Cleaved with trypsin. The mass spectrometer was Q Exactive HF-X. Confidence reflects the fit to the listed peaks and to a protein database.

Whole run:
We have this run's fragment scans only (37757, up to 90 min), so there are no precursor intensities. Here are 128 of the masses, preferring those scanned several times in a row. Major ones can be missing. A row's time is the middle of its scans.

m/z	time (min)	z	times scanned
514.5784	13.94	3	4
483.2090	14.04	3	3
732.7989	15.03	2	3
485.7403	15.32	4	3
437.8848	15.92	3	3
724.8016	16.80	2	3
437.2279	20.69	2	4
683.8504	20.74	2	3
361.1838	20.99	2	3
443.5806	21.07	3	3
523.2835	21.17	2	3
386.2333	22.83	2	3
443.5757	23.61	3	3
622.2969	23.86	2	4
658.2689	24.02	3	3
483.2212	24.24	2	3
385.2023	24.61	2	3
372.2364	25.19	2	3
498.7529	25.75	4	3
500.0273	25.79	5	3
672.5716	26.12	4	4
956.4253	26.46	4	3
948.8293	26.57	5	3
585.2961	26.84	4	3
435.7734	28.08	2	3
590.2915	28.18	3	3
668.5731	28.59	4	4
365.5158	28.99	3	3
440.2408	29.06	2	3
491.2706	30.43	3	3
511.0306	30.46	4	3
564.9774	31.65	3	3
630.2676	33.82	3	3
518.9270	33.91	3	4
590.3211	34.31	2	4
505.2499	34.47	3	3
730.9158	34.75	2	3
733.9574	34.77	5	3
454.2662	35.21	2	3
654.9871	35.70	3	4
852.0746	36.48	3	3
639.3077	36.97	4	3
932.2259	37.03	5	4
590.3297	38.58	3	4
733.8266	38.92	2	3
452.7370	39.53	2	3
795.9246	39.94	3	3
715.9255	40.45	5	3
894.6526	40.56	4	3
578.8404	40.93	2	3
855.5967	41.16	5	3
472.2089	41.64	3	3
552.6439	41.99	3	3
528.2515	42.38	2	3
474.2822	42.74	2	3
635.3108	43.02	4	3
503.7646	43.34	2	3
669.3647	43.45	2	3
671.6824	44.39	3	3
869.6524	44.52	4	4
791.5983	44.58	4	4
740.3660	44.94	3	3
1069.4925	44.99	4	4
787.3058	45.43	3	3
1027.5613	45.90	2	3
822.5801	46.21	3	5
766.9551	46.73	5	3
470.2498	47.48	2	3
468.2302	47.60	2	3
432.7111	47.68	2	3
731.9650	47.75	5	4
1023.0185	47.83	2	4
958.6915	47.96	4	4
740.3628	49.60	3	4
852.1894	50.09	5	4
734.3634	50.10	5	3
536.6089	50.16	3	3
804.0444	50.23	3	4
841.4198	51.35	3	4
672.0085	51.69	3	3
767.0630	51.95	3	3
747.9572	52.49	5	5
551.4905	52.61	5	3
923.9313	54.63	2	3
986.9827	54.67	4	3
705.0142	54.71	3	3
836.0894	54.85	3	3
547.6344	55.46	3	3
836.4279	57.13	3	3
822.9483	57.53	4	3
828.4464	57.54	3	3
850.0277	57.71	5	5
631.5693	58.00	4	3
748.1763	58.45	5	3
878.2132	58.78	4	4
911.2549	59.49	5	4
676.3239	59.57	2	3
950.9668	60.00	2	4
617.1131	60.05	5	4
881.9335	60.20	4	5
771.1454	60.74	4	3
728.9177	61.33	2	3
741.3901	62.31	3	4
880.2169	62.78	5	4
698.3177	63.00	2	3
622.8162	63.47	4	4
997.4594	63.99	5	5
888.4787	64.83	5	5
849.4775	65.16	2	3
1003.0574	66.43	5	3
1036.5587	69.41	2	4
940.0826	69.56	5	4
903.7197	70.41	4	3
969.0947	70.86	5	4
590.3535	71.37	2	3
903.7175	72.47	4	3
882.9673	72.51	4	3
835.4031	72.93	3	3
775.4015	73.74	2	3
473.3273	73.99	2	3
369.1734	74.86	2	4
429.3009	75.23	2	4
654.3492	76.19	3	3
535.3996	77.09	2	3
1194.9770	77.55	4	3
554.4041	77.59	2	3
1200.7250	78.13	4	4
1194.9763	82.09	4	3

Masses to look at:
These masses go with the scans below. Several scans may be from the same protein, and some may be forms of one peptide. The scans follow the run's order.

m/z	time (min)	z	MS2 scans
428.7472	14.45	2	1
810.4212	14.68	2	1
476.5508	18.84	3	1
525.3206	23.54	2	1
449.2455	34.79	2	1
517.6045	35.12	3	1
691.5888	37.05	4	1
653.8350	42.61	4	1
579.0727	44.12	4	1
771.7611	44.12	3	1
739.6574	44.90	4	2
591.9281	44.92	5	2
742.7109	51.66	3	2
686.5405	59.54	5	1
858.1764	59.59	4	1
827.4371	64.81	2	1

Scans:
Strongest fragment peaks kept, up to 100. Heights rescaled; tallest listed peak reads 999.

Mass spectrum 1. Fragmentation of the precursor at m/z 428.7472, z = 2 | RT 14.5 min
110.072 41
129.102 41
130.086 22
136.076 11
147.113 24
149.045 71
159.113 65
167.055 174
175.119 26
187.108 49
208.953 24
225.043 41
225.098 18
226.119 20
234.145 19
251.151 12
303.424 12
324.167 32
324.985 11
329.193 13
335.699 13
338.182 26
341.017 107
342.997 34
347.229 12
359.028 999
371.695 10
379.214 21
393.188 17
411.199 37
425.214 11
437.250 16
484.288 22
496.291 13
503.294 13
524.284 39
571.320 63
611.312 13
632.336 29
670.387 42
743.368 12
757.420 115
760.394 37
Fragment ions:
  110.072 immonium H
  129.102 y(1)-H2O+
  130.086 y(1)-NH3+
  147.113 y(1)+
  159.113 a(2)+
  187.108 b(2)+
  234.145 y(2)+
  324.167 internal VSH
  335.699 y(6)++
  338.182 internal SHI
  347.229 y(3)+
  379.214 y(7)++
  411.199 internal SVSH
  425.214 internal SHIS
  437.250 internal VSHI
  484.288 y(4)+
  571.320 y(5)+
  670.387 y(6)+
  757.420 y(7)+
Match: VSVSHISK, confident

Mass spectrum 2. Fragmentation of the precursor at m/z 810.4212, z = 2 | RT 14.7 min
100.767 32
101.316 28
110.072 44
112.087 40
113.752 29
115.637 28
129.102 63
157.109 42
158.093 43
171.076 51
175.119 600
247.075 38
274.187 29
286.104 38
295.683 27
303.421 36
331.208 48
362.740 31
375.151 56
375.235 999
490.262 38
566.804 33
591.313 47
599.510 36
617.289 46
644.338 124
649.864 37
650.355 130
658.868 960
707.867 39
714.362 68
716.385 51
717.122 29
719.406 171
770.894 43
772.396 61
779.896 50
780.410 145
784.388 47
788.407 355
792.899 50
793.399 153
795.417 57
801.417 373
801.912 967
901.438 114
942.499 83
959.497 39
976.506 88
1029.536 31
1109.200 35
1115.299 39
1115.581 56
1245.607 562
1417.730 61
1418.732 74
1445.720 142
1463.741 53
Fragment ions:
  112.087 immonium R-NH3
  157.109 y(1)-H2O+
  158.093 y(1)-NH3+
  171.076 b(2)-H2O+
  175.119 y(1)+
  274.187 y(2)+
  286.104 b(3)-H2O+
  375.151 b(4)+
  375.235 y(3)+
  490.262 y(4)+
  566.804 y(9)++
  591.313 y(5)+
  644.338 b(6)+
  649.864 y(11)-H2O++
  650.355 y(11)-NH3++
  658.868 y(11)++
  707.867 y(12)-NH3++
  714.362 b(13)-H2O++
  716.385 y(12)++
  719.406 y(6)+
  772.396 b(7)+
  801.417 prec-H2O++
  801.912 prec-NH3++
  901.438 b(8)+
  976.506 y(8)+
  1029.536 b(9)+
  1115.581 y(9)-NH3+
  1245.607 b(11)+
  1417.730 a(13)+
  1418.732 a(13)+ iso1
  1445.720 b(13)+
Match: STDALRQEKTDTVR, confident

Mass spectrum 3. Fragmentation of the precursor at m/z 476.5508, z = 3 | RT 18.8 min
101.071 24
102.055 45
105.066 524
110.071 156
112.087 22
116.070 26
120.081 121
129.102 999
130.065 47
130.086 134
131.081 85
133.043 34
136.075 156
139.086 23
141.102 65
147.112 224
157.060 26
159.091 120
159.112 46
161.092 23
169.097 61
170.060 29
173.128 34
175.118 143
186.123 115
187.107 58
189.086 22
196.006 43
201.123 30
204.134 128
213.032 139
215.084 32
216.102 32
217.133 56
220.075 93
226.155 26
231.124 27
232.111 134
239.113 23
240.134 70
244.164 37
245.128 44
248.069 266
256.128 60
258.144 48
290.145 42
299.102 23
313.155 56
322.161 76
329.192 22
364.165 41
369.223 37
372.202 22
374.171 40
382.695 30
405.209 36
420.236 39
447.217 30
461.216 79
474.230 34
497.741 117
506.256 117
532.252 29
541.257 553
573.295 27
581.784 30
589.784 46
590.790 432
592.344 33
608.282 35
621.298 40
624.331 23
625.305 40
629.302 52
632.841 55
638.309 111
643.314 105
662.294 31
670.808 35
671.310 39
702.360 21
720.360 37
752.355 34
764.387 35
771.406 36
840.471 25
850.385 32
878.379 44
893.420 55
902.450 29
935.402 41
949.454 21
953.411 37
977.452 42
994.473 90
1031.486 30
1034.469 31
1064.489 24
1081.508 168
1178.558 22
Fragment ions:
  102.055 immonium E
  112.087 immonium R-NH3
  120.081 immonium F
  129.102 y(1)-H2O+
  130.086 y(1)-NH3+
  133.043 immonium C(cam)
  147.112 y(1)+
  187.107 y(2)-NH3+
  204.134 y(2)+
  220.075 a(2)+
  248.069 b(2)+
  364.165 y(3)+
  382.695 y(6)++
  447.217 y(7)++
  461.216 y(4)+
  474.230 internal STER
  497.741 y(8)++
  532.252 y(9)-H2O++
  541.257 y(9)++
  581.784 y(10)-H2O++
  590.790 y(10)++
  608.282 y(5)+
  662.294 y(11)-NH3++
  670.808 y(11)++
  671.310 y(11)++ iso1
  764.387 y(6)+
  893.420 y(7)+
  977.452 y(8)-NH3+
  994.473 y(8)+
  1064.489 b(9)+
  1081.508 y(9)+
Match: SC[+57.0215]VSTERFPC[+57.0215]GK, confident
Probable co-eluting peptide: GKWEKPFEMKHTTER (4+, m/z 476.74): y(1)+ 175.118, b(2)+ 186.123, b(3)+ 372.202, y(3)+ 405.209, y(4)+ 506.256, y(5)+ 643.314, y(6)+ 771.406, y(7)+ 902.450, y(8)+ 1031.486, y(9)+ 1178.558

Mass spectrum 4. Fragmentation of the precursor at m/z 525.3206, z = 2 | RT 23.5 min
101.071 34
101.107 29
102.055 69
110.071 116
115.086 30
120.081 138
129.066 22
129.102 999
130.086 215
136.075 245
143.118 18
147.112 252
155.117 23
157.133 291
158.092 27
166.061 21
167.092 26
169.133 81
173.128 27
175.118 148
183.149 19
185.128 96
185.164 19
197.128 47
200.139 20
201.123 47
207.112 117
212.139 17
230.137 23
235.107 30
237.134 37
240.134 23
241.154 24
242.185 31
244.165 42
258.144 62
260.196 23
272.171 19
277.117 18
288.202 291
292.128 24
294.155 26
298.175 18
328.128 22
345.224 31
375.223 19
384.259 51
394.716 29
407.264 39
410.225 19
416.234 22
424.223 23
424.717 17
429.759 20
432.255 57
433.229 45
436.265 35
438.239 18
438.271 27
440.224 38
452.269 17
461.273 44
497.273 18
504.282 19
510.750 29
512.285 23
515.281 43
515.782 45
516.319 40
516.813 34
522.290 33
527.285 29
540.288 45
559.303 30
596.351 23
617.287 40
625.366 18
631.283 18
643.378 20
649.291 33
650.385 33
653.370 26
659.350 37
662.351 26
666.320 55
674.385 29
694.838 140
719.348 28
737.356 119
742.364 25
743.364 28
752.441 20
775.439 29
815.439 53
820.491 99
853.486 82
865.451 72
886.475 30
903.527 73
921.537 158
Fragment ions:
  101.107 a(1)+
  120.081 immonium F
  129.102 y(1)-H2O+
  130.086 y(1)-NH3+
  147.112 y(1)+
  212.139 b(2)-H2O+
  242.185 y(2)-H2O+
  260.196 y(2)+
  407.264 y(3)+
  452.269 b(8)++
  461.273 y(8)++
  504.282 y(4)-H2O+
  516.319 prec-H2O++
  522.290 y(4)+
  625.366 b(6)-H2O+
  643.378 b(6)+
  650.385 y(5)+
  820.491 y(7)+
  903.527 b(8)+
  921.537 y(8)+
Match: KTGLKDFLK, confident

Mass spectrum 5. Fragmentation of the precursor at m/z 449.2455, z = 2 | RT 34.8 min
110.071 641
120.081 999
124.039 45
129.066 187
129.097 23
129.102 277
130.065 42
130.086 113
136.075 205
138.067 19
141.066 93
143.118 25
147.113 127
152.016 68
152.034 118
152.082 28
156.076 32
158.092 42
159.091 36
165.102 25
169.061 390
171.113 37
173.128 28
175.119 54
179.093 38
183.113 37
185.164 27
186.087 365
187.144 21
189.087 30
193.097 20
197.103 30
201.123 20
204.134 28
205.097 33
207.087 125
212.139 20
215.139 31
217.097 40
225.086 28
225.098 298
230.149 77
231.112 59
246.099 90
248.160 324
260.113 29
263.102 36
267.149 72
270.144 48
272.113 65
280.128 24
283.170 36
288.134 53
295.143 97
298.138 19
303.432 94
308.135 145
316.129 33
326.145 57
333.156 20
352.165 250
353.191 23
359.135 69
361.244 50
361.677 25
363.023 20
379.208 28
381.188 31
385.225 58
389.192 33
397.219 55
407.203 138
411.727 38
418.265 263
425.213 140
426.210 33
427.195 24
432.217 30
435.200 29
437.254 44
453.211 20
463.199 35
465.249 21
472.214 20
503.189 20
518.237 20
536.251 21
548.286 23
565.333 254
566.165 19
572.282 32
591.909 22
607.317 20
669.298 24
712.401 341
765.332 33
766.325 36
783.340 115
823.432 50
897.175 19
Fragment ions:
  120.081 immonium F
  129.102 y(1)-H2O+
  130.086 y(1)-NH3+
  143.118 internal GI-CO
  147.113 y(1)+
  158.092 a(2)+
  169.061 b(2)-NH3+
  171.113 internal GI
  186.087 b(2)+
  187.144 internal IT-CO
  201.123 y(4)-NH3++
  205.097 internal FG
  215.139 internal IT
  230.149 y(2)-H2O+
  248.160 y(2)+
  267.149 internal FF-CO
  283.170 y(5)++
  295.143 internal FF
  316.129 b(3)-NH3+
  333.156 b(3)+
  352.165 internal FFG
  361.244 y(3)+
  411.727 y(7)-H2O++
  418.265 y(4)+
  463.199 b(4)-NH3+
  465.249 internal FFGI
  565.333 y(5)+
  712.401 y(6)+
  823.432 y(7)-NH3+
Match: GQFFGITK, confident

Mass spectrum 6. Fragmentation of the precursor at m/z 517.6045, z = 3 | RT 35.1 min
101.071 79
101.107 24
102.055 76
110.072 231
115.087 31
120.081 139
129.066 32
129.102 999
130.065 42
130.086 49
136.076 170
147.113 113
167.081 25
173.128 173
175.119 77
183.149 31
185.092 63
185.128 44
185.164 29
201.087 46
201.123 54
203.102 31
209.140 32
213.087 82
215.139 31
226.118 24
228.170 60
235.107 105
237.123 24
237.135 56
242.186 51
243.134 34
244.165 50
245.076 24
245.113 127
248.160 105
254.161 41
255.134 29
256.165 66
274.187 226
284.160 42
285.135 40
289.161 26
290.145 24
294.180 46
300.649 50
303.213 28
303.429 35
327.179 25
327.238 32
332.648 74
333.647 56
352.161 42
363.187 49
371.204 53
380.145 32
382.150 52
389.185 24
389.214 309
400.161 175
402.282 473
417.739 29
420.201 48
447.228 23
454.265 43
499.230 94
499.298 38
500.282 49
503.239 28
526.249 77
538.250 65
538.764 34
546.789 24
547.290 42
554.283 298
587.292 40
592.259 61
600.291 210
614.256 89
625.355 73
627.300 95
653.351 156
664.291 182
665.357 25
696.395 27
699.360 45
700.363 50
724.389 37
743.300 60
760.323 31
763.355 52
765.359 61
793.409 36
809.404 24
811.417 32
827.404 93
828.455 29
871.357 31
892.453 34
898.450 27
Fragment ions:
  101.107 immonium K
  129.102 y(1)-H2O+
  130.086 y(1)-NH3+
  136.076 immonium Y
  147.113 y(1)+
  237.135 b(2)-NH3+
  248.160 y(2)+
  254.161 b(2)+
  327.179 b(5)++
  363.187 y(3)+
  526.249 y(4)+
  554.283 b(4)+
  625.355 a(5)+
  627.300 y(5)+
  653.351 b(5)+
  696.395 a(6)+
  724.389 b(6)+
  793.409 b(7)-H2O+
  809.404 y(7)-H2O+
  811.417 b(7)+
  898.450 y(8)+
Match: RPWNVASLTYDTK, confident
Probable co-eluting peptide: DFHVDEQTTVKVPM[+15.9949]MNR (4+, m/z 516.50): y(1)+ 175.119, y(2)+ 289.161, b(3)+ 400.161, y(3)+ 420.201, b(4)+ 499.230, b(5)+ 614.256, y(5)+ 664.291, b(6)+ 743.300, y(6)+ 763.355, b(7)+ 871.357

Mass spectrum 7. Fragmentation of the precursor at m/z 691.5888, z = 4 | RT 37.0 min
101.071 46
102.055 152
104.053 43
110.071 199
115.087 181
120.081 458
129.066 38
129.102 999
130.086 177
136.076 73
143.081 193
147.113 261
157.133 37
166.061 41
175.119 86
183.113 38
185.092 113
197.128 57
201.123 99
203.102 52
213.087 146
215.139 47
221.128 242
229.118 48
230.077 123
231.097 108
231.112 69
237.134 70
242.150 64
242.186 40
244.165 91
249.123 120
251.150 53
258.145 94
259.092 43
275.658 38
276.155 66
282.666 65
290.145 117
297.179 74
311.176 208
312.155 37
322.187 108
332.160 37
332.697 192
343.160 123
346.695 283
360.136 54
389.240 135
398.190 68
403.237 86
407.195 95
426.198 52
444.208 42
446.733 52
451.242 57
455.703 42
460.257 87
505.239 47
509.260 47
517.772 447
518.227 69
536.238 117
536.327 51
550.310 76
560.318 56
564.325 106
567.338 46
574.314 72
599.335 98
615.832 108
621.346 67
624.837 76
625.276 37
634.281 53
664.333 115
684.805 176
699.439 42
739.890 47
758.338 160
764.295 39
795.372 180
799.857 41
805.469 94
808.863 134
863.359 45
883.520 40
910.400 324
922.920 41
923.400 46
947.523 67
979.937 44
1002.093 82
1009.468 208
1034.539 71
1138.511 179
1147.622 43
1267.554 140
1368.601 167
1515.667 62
Fragment ions:
  101.071 internal GA-CO
  102.055 immonium E
  104.053 immonium M
  110.071 immonium H
  115.087 a(2)+
  120.081 immonium F
  129.066 internal GA
  129.102 y(1)-H2O+
  130.086 y(1)-NH3+
  143.081 b(2)+
  147.113 y(1)+
  197.128 internal LT-H2O
  201.123 internal DL-CO
  203.102 internal TE-CO
  213.087 internal TE-H2O
  215.139 internal LT
  221.128 internal TF-CO
  229.118 internal DL
  230.077 internal ND
  231.097 internal TE
  231.112 internal TF-H2O
  242.150 b(3)+
  249.123 internal TF
  258.145 y(2)-H2O+
  259.092 internal EE
  276.155 y(2)+
  282.666 b(6)++
  311.176 b(7)++
  343.160 internal IND
  346.695 b(8)++
  398.190 y(6)++
  403.237 b(9)++
  407.195 y(3)+
  444.208 internal NDLT
  455.703 y(7)++
  460.257 b(10)++
  505.239 y(8)++
  509.260 b(11)-NH3++
  517.772 b(11)++
  518.227 y(4)-H2O+
  536.238 y(4)+
  536.327 a(6)+
  564.325 b(6)+
  574.314 b(12)++
  615.832 b(13)-H2O++
  621.346 b(7)+
  624.837 b(13)++
  625.276 y(10)-H2O++
  634.281 y(10)++
  664.333 y(5)+
  684.805 y(11)++
  739.890 b(15)-H2O++
  758.338 y(12)++
  795.372 y(6)+
  799.857 y(13)-H2O++
  805.469 b(9)+
  808.863 y(13)++
  910.400 y(7)+
  922.920 y(15)++
  979.937 y(16)++
  1009.468 y(8)+
  1034.539 b(11)+
  1138.511 y(9)+
  1147.622 b(12)+
  1267.554 y(10)+
  1368.601 y(11)+
  1515.667 y(12)+
Match: AAVKGHGAINDLTFTEEVDMKEMEK, confident

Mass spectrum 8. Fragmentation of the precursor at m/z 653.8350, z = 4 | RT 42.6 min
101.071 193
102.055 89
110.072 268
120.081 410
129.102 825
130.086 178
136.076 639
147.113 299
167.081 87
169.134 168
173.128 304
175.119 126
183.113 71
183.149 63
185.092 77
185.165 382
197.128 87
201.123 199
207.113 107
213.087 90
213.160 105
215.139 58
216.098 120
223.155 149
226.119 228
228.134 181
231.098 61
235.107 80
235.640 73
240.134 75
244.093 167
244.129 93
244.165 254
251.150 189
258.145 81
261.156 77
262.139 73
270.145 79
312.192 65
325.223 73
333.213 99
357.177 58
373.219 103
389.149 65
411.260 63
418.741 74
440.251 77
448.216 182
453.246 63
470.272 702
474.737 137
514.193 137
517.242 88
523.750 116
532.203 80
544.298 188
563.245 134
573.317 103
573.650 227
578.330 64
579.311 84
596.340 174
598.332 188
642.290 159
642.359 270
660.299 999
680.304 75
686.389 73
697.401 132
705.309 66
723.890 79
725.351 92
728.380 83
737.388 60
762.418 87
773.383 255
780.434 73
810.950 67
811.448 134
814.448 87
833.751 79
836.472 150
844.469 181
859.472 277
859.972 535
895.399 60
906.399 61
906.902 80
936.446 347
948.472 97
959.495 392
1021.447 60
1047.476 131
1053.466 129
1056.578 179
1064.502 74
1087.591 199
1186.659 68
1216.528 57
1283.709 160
Fragment ions:
  101.071 immonium Q
  120.081 immonium F
  136.076 immonium Y
  173.128 a(2)+
  175.119 y(1)+
  183.113 b(2)-H2O+
  201.123 b(2)+
  235.640 y(4)++
  270.145 b(3)-H2O+
  325.223 internal PVK
  373.219 y(3)+
  389.149 internal C[+57.0215]DL
  440.251 internal PVKD
  453.246 y(4)-NH3+
  470.272 y(4)+
  517.242 internal KC[+57.0215]DL
  544.298 y(9)++
  598.332 y(5)+
  642.359 y(11)++
  686.389 internal PVKDFV
  697.401 y(6)+
  723.890 y(12)++
  780.434 y(13)++
  833.751 y(21)+++
  844.469 y(7)+
  959.495 y(8)+
  1053.466 b(9)+
  1087.591 y(9)+
  1186.659 y(10)+
  1283.709 y(11)+
Match: ISSFSQKC[+57.0215]DLYPVKDFVQPPTR, confident
Probable co-eluting peptide: GSVQYLPDWDK (2+, m/z 654.32): y(1)+ 147.113, b(3)+ 244.129, y(2)+ 262.139, y(3)+ 448.216, y(4)+ 563.245, y(5)+ 660.299, y(6)+ 773.383, y(7)+ 936.446, y(8)+ 1064.502

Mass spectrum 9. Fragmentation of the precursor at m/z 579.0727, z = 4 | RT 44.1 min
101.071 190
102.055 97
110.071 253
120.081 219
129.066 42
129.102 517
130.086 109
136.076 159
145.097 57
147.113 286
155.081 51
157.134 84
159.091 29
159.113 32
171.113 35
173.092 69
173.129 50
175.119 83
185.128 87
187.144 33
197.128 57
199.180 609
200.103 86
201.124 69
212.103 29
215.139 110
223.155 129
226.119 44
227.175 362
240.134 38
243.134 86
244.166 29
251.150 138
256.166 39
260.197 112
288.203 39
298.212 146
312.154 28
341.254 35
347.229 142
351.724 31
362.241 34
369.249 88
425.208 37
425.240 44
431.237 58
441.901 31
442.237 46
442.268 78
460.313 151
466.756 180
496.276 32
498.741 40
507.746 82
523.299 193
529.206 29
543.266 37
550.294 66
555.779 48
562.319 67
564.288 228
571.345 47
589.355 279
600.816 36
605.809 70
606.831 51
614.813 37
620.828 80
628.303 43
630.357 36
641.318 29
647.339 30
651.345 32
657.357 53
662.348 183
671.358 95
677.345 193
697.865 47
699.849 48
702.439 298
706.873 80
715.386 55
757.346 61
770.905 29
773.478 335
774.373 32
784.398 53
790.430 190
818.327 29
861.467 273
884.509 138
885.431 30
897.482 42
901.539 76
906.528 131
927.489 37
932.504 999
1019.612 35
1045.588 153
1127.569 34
Fragment ions:
  101.071 immonium Q
  102.055 immonium E
  129.102 y(1)-H2O+
  130.086 y(1)-NH3+
  147.113 y(1)+
  226.119 b(2)-NH3+
  260.197 y(2)+
  347.229 y(3)+
  351.724 y(6)++
  442.237 b(4)+
  442.268 y(8)-H2O++
  460.313 y(4)+
  498.741 b(9)-H2O++
  507.746 b(9)++
  555.779 b(10)-NH3++
  564.288 b(10)++
  571.345 y(5)-H2O+
  589.355 y(5)+
  620.828 b(11)++
  628.303 b(6)+
  662.348 b(12)-H2O++
  671.358 b(12)++
  697.865 b(13)-H2O++
  702.439 y(6)+
  706.873 b(13)++
  757.346 b(7)+
  770.905 b(14)++
  773.478 y(7)+
  884.509 y(8)-NH3+
  901.539 y(8)+
  927.489 b(17)++
  1127.569 b(10)+
Match: KNAQGEEKEILTAQALELSLK, confident

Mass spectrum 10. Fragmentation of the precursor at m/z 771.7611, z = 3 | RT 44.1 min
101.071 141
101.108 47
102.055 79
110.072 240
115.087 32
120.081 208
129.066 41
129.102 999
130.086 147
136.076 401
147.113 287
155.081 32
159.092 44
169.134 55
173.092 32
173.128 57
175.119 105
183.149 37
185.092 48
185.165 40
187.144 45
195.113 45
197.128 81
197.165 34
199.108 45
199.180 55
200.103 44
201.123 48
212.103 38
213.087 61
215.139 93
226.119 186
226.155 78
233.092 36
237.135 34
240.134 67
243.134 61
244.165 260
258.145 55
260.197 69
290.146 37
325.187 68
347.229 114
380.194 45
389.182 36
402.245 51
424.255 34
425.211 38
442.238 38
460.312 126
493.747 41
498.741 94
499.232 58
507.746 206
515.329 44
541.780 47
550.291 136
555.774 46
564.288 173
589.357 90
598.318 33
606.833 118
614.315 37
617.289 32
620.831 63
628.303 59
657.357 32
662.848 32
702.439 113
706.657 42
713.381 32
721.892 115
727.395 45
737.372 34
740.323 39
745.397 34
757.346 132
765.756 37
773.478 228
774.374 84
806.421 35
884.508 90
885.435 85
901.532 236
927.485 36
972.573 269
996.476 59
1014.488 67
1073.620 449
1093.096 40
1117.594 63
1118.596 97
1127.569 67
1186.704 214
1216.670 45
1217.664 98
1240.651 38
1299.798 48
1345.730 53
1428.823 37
Same neutral mass as scan 9, in a different charge state and at about the same time. Shared peaks include scan 9's y(1)+, y(2)+, y(3)+, y(4)+, y(5)+, y(6)+, y(7)+ and y(8)+.
Fragment ions:
  101.071 immonium Q
  101.108 a(1)+
  102.055 immonium E
  129.102 y(1)-H2O+
  130.086 y(1)-NH3+
  147.113 y(1)+
  155.081 internal TA-H2O
  173.092 internal TA
  173.128 internal LS-CO
  187.144 internal LT-CO
  197.128 internal LT-H2O
  200.103 internal AQ
  201.123 internal LS
  215.139 internal LT
  226.119 b(2)-NH3+
  240.134 internal EK-H2O
  243.134 internal EI
  258.145 internal EK
  260.197 y(2)+
  347.229 y(3)+
  425.211 b(4)-NH3+
  442.238 b(4)+
  460.312 y(4)+
  498.741 b(9)-H2O++
  499.232 b(9)-NH3++
  507.746 b(9)++
  555.774 b(10)-NH3++
  564.288 b(10)++
  589.357 y(5)+
  620.831 b(11)++
  628.303 b(6)+
  662.848 b(12)-NH3++
  702.439 y(6)+
  740.323 b(7)-NH3+
  757.346 b(7)+
  765.756 prec-H2O+++
  773.478 y(7)+
  806.421 b(15)++
  884.508 y(8)-NH3+
  885.435 b(8)+
  901.532 y(8)+
  927.485 b(17)++
  972.573 y(9)+
  996.476 b(9)-H2O+
  1014.488 b(9)+
  1073.620 y(10)+
  1093.096 y(20)++
  1127.569 b(10)+
  1186.704 y(11)+
  1240.651 b(11)+
  1299.798 y(12)+
  1428.823 y(13)+
Match: KNAQGEEKEILTAQALELSLK, confident

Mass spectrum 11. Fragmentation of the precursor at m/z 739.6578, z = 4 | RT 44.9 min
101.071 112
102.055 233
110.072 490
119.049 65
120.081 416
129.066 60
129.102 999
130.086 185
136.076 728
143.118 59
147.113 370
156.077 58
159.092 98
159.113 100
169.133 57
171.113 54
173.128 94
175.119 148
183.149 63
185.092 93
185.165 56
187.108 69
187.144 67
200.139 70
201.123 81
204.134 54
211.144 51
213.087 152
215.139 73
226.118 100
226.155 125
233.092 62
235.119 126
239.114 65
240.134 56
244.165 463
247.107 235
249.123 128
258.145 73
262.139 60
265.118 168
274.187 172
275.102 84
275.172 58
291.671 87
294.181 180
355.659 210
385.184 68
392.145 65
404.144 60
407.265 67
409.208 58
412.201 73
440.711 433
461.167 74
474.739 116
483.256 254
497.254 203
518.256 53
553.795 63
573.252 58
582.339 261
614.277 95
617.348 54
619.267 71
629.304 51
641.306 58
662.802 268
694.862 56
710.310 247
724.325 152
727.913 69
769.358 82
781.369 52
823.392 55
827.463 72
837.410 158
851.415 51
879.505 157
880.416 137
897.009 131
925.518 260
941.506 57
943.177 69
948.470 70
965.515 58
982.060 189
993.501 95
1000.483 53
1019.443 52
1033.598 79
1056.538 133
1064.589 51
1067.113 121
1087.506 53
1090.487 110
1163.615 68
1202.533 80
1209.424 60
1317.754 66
Fragment ions:
  101.071 immonium Q
  102.055 immonium E
  110.072 immonium H
  120.081 immonium F
  129.102 y(1)-H2O+
  130.086 y(1)-NH3+
  147.113 y(1)+
  204.134 y(3)++
  294.181 y(2)+
  355.659 b(6)++
  407.265 y(3)+
  412.201 b(7)++
  440.711 b(8)++
  497.254 b(9)++
  553.795 b(10)++
  573.252 b(5)+
  617.348 y(17)+++
  694.862 b(13)++
  710.310 b(6)+
  727.913 y(13)++
  823.392 b(7)+
  880.416 b(8)+
  897.009 y(16)++
  925.518 y(17)++
  943.177 y(26)+++
  982.060 y(18)++
  993.501 b(9)+
  1033.598 y(9)+
  1067.113 y(20)++
  1163.615 b(11)+
  1317.754 y(12)+
Match: KGEEEHLGILGPQLHANVGDKVNIIFK, confident
Probable co-eluting peptide: IMKGEADAM[+15.9949]SLDGGYLYIAGK (3+, m/z 740.37): y(3)+ 275.172, y(7)+ 827.463, y(9)+ 941.506, y(10)+ 1056.538

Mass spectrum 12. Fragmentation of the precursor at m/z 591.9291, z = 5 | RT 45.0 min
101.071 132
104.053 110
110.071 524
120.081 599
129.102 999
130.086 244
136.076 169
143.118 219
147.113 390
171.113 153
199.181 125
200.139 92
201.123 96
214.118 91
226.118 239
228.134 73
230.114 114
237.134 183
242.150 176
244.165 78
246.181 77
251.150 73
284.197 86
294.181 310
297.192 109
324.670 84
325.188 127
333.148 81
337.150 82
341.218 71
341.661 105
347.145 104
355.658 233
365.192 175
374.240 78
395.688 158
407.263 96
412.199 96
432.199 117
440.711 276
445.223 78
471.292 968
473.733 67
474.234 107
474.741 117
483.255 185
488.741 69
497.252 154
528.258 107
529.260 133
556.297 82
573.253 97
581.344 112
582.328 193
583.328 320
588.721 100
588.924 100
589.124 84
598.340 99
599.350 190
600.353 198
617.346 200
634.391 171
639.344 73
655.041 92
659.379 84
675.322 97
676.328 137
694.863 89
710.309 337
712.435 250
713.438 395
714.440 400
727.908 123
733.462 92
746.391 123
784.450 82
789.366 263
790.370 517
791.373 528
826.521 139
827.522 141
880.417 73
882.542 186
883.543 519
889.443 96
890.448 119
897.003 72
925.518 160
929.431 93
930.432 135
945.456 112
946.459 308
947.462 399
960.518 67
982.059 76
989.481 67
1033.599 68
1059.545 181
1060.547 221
The same neutral mass as scan 11, at another charge and at about the same time. The peaks in common include that scan's y(2)+, y(3)+, y(9)+, y(13)++, y(16)++, y(17)++, y(17)+++ and y(18)++.
Fragment ions:
  101.071 immonium Q
  110.071 immonium H
  120.081 immonium F
  129.102 y(1)-H2O+
  130.086 y(1)-NH3+
  147.113 y(1)+
  284.197 internal LGI
  294.181 y(2)+
  341.218 internal NII
  347.145 b(6)-NH3++
  355.658 b(6)++
  407.263 y(3)+
  412.199 b(7)++
  432.199 b(8)-NH3++
  440.711 b(8)++
  488.741 b(9)-NH3++
  497.252 b(9)++
  573.253 b(5)+
  598.340 y(16)+++
  617.346 y(17)+++
  634.391 y(5)+
  655.041 y(18)+++
  659.379 y(12)++
  694.863 b(13)++
  710.309 b(6)+
  727.908 y(13)++
  733.462 y(6)+
  784.450 y(14)++
  880.417 b(8)+
  897.003 y(16)++
  925.518 y(17)++
  982.059 y(18)++
  1033.599 y(9)+
Match: KGEEEHLGILGPQLHANVGDKVNIIFK, confident
Probable co-eluting peptide: VHQYFNVGLIQPGAVK (3+, m/z 590.66): b(2)+ 237.134, y(2)+ 246.181, b(3)+ 365.192, y(4)+ 374.240, y(5)+ 471.292, b(4)+ 528.258, y(6)+ 599.350, b(5)+ 675.322, y(7)+ 712.435, b(6)+ 789.366, y(9)+ 882.542, b(8)+ 945.456

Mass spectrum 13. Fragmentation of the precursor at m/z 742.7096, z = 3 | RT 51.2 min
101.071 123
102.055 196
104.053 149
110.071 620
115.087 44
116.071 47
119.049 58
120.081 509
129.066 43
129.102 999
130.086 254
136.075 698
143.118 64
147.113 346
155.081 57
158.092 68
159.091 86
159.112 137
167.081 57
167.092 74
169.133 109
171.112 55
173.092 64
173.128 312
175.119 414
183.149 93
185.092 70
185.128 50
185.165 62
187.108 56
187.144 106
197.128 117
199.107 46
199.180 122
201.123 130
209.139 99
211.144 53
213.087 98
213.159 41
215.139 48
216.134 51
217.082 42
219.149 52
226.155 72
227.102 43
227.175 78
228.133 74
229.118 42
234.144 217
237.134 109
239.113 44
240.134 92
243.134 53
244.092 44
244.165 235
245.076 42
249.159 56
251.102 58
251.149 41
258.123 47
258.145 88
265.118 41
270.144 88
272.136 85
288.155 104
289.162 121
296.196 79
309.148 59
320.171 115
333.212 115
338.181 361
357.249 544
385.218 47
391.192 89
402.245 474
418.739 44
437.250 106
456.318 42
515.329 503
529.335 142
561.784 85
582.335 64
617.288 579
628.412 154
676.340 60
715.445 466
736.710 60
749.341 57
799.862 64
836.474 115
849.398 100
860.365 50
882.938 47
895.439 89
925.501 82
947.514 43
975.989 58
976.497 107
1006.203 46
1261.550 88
Fragment ions:
  110.071 immonium H
  120.081 immonium F
  129.102 y(1)-H2O+
  130.086 y(1)-NH3+
  147.113 y(1)+
  173.128 a(2)+
  201.123 b(2)+
  216.134 y(2)-H2O+
  234.144 y(2)+
  296.196 internal VPV
  320.171 b(3)-H2O+
  333.212 y(3)+
  338.181 b(3)+
  437.250 b(4)+
  529.335 y(5)+
  736.710 prec-H2O+++
  799.862 b(14)++
  849.398 b(15)++
  895.439 y(16)++
  947.514 y(9)+
Match: SLHVLDTFDGH[+57.0215]FDGVPVVSK, unlikely

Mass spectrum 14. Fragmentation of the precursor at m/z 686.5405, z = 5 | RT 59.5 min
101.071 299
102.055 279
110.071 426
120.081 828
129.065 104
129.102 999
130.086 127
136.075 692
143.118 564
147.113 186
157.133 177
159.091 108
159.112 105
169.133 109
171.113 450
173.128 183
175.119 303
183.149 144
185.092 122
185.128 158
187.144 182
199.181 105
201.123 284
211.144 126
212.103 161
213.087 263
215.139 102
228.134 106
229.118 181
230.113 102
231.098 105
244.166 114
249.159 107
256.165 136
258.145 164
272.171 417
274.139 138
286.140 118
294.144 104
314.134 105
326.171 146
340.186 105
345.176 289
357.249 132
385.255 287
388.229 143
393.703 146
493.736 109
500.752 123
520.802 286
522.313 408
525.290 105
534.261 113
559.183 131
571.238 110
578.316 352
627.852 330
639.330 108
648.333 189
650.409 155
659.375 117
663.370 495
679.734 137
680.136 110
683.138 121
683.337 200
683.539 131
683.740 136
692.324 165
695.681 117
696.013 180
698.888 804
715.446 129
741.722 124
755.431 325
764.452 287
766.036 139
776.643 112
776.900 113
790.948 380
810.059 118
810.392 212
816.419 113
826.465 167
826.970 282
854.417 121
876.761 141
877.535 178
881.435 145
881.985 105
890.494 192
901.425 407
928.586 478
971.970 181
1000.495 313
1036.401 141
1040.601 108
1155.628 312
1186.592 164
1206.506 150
Fragment ions:
  101.071 immonium Q
  102.055 immonium E
  110.071 immonium H
  120.081 immonium F
  175.119 y(1)+
  185.092 a(2)+
  213.087 b(2)+
  294.144 b(3)-H2O+
  388.229 y(3)+
  393.703 y(6)++
  500.752 y(8)++
  525.290 y(4)+
  639.330 y(5)+
  683.138 prec-NH3^5
  683.337 prec-NH3^5 iso1
  683.539 prec-NH3^5 iso2
  683.740 prec-NH3^5 iso3
  695.681 y(17)+++
  696.013 y(17)+++ iso1
  810.059 y(20)+++
  810.392 b(21)+++
  881.435 y(22)+++
  901.425 y(7)+
  1000.495 y(8)+
  1186.592 y(10)+
Match: [-17.0265]-QTVEAM[+15.9949]KTILDDLRTEDHFSVVDFNHNVR, probable
Probable co-eluting peptide: SSVAVPYVIVPLK (2+, m/z 686.41): y(1)+ 147.113, b(3)+ 274.139, b(4)+ 345.176, y(3)+ 357.249, y(8)+ 928.586

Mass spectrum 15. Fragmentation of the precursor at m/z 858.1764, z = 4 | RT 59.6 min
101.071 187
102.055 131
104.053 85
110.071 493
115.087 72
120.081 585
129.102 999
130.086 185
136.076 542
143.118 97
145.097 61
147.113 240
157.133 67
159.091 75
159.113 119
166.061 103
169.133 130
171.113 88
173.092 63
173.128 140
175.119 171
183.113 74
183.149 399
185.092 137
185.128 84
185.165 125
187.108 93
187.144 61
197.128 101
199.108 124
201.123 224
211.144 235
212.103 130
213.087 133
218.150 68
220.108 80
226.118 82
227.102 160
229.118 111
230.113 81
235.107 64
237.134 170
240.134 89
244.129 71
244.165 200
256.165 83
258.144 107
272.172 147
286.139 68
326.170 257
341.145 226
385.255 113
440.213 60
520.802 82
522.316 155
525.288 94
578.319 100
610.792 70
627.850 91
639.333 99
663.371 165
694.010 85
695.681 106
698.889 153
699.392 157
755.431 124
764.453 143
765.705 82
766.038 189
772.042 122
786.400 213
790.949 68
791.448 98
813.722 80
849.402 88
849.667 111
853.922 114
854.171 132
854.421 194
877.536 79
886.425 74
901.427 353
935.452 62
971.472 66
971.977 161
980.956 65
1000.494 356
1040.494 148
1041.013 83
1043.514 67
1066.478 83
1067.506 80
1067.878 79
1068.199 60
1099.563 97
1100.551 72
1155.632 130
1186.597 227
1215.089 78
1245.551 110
Relative to scan 14, this peptide measures about 1.01 Da heavier. The peaks in common include scan 14's y(1)+, y(4)+, y(5)+, y(7)+, y(8)+, y(10)+ and y(17)+++.
Fragment ions:
  101.071 a(1)+
  102.055 immonium E
  104.053 immonium M
  110.071 immonium H
  120.081 immonium F
  175.119 y(1)+
  212.103 b(2)-H2O+
  213.087 b(2)-NH3+
  230.113 b(2)+
  440.213 b(4)-H2O+
  525.288 y(4)+
  639.333 y(5)+
  695.681 y(17)+++
  786.400 y(6)+
  853.922 prec-NH3++++
  854.171 prec-NH3++++ iso1
  854.421 prec-NH3++++ iso2
  901.427 y(7)+
  971.977 b(17)-NH3++
  1000.494 y(8)+
  1040.494 b(18)-NH3++
  1099.563 y(9)+
  1186.597 y(10)+
Match: QTVEAMKTILDDLRTEDHFSVVDFNHNVR, probable

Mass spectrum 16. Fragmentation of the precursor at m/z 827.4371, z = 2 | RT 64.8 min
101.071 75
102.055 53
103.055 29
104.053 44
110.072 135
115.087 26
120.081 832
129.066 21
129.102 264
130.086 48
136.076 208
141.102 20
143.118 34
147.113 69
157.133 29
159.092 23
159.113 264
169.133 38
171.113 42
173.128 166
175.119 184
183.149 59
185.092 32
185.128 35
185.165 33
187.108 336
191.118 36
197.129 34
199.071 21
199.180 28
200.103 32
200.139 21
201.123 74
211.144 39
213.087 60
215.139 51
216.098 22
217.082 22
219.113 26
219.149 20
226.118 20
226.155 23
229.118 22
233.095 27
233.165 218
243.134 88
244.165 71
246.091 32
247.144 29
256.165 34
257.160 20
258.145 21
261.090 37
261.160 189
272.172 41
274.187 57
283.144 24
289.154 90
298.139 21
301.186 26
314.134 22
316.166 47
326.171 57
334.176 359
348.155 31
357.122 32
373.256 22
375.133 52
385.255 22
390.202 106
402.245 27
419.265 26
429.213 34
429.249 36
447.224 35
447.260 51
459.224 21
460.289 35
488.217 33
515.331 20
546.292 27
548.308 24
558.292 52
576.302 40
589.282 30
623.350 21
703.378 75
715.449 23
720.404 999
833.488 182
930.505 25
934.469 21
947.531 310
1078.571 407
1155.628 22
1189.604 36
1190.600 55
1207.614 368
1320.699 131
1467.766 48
Fragment ions:
  102.055 immonium E
  104.053 immonium M
  120.081 immonium F
  136.076 immonium Y
  159.113 a(2)+
  175.119 y(1)+
  183.149 internal IP-CO
  187.108 b(2)+
  211.144 internal IP
  215.139 internal LE-CO
  219.149 internal VF-CO
  233.095 internal EM-CO
  233.165 internal FL-CO
  243.134 internal LE
  246.091 internal MN
  247.144 internal VF
  257.160 y(2)-NH3+
  261.090 internal EM
  261.160 internal FL
  274.187 y(2)+
  316.166 b(3)-H2O+
  334.176 b(3)+
  348.155 internal PYS
  357.122 internal EMN-H2O
  373.256 y(3)+
  375.133 internal EMN
  390.202 internal FLE
  419.265 a(4)+
  429.249 b(4)-H2O+
  447.224 internal PYSV
  447.260 b(4)+
  460.289 y(4)+
  488.217 internal LEMN
  546.292 internal PYSVV
  548.308 a(5)+
  558.292 b(5)-H2O+
  576.302 b(5)+
  623.350 y(5)+
  703.378 y(6)-NH3+
  720.404 y(6)+
  833.488 y(7)+
  930.505 y(8)-NH3+
  934.469 b(8)+
  947.531 y(8)+
  1078.571 y(9)+
  1189.604 y(10)-H2O+
  1207.614 y(10)+
  1320.699 y(11)+
  1467.766 y(12)+
Match: SVFLEMNIPYSVVR, confident

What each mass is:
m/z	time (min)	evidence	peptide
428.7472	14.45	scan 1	VSVSHISK
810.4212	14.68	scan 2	STDALRQEKTDTVR
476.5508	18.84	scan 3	SC[+57.0215]VSTERFPC[+57.0215]GK
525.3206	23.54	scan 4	KTGLKDFLK
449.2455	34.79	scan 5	GQFFGITK
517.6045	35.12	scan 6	RPWNVASLTYDTK
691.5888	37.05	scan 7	AAVKGHGAINDLTFTEEVDMKEMEK
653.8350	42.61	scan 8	ISSFSQKC[+57.0215]DLYPVKDFVQPPTR
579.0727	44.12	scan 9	KNAQGEEKEILTAQALELSLK
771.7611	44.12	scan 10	KNAQGEEKEILTAQALELSLK
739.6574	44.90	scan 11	KGEEEHLGILGPQLHANVGDKVNIIFK
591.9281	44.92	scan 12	KGEEEHLGILGPQLHANVGDKVNIIFK
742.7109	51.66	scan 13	SLHVLDTFDGH[+57.0215]FDGVPVVSK (only a guess)
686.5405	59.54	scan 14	[-17.0265]-QTVEAM[+15.9949]KTILDDLRTEDHFSVVDFNHNVR
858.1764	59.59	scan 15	QTVEAMKTILDDLRTEDHFSVVDFNHNVR
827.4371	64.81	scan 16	SVFLEMNIPYSVVR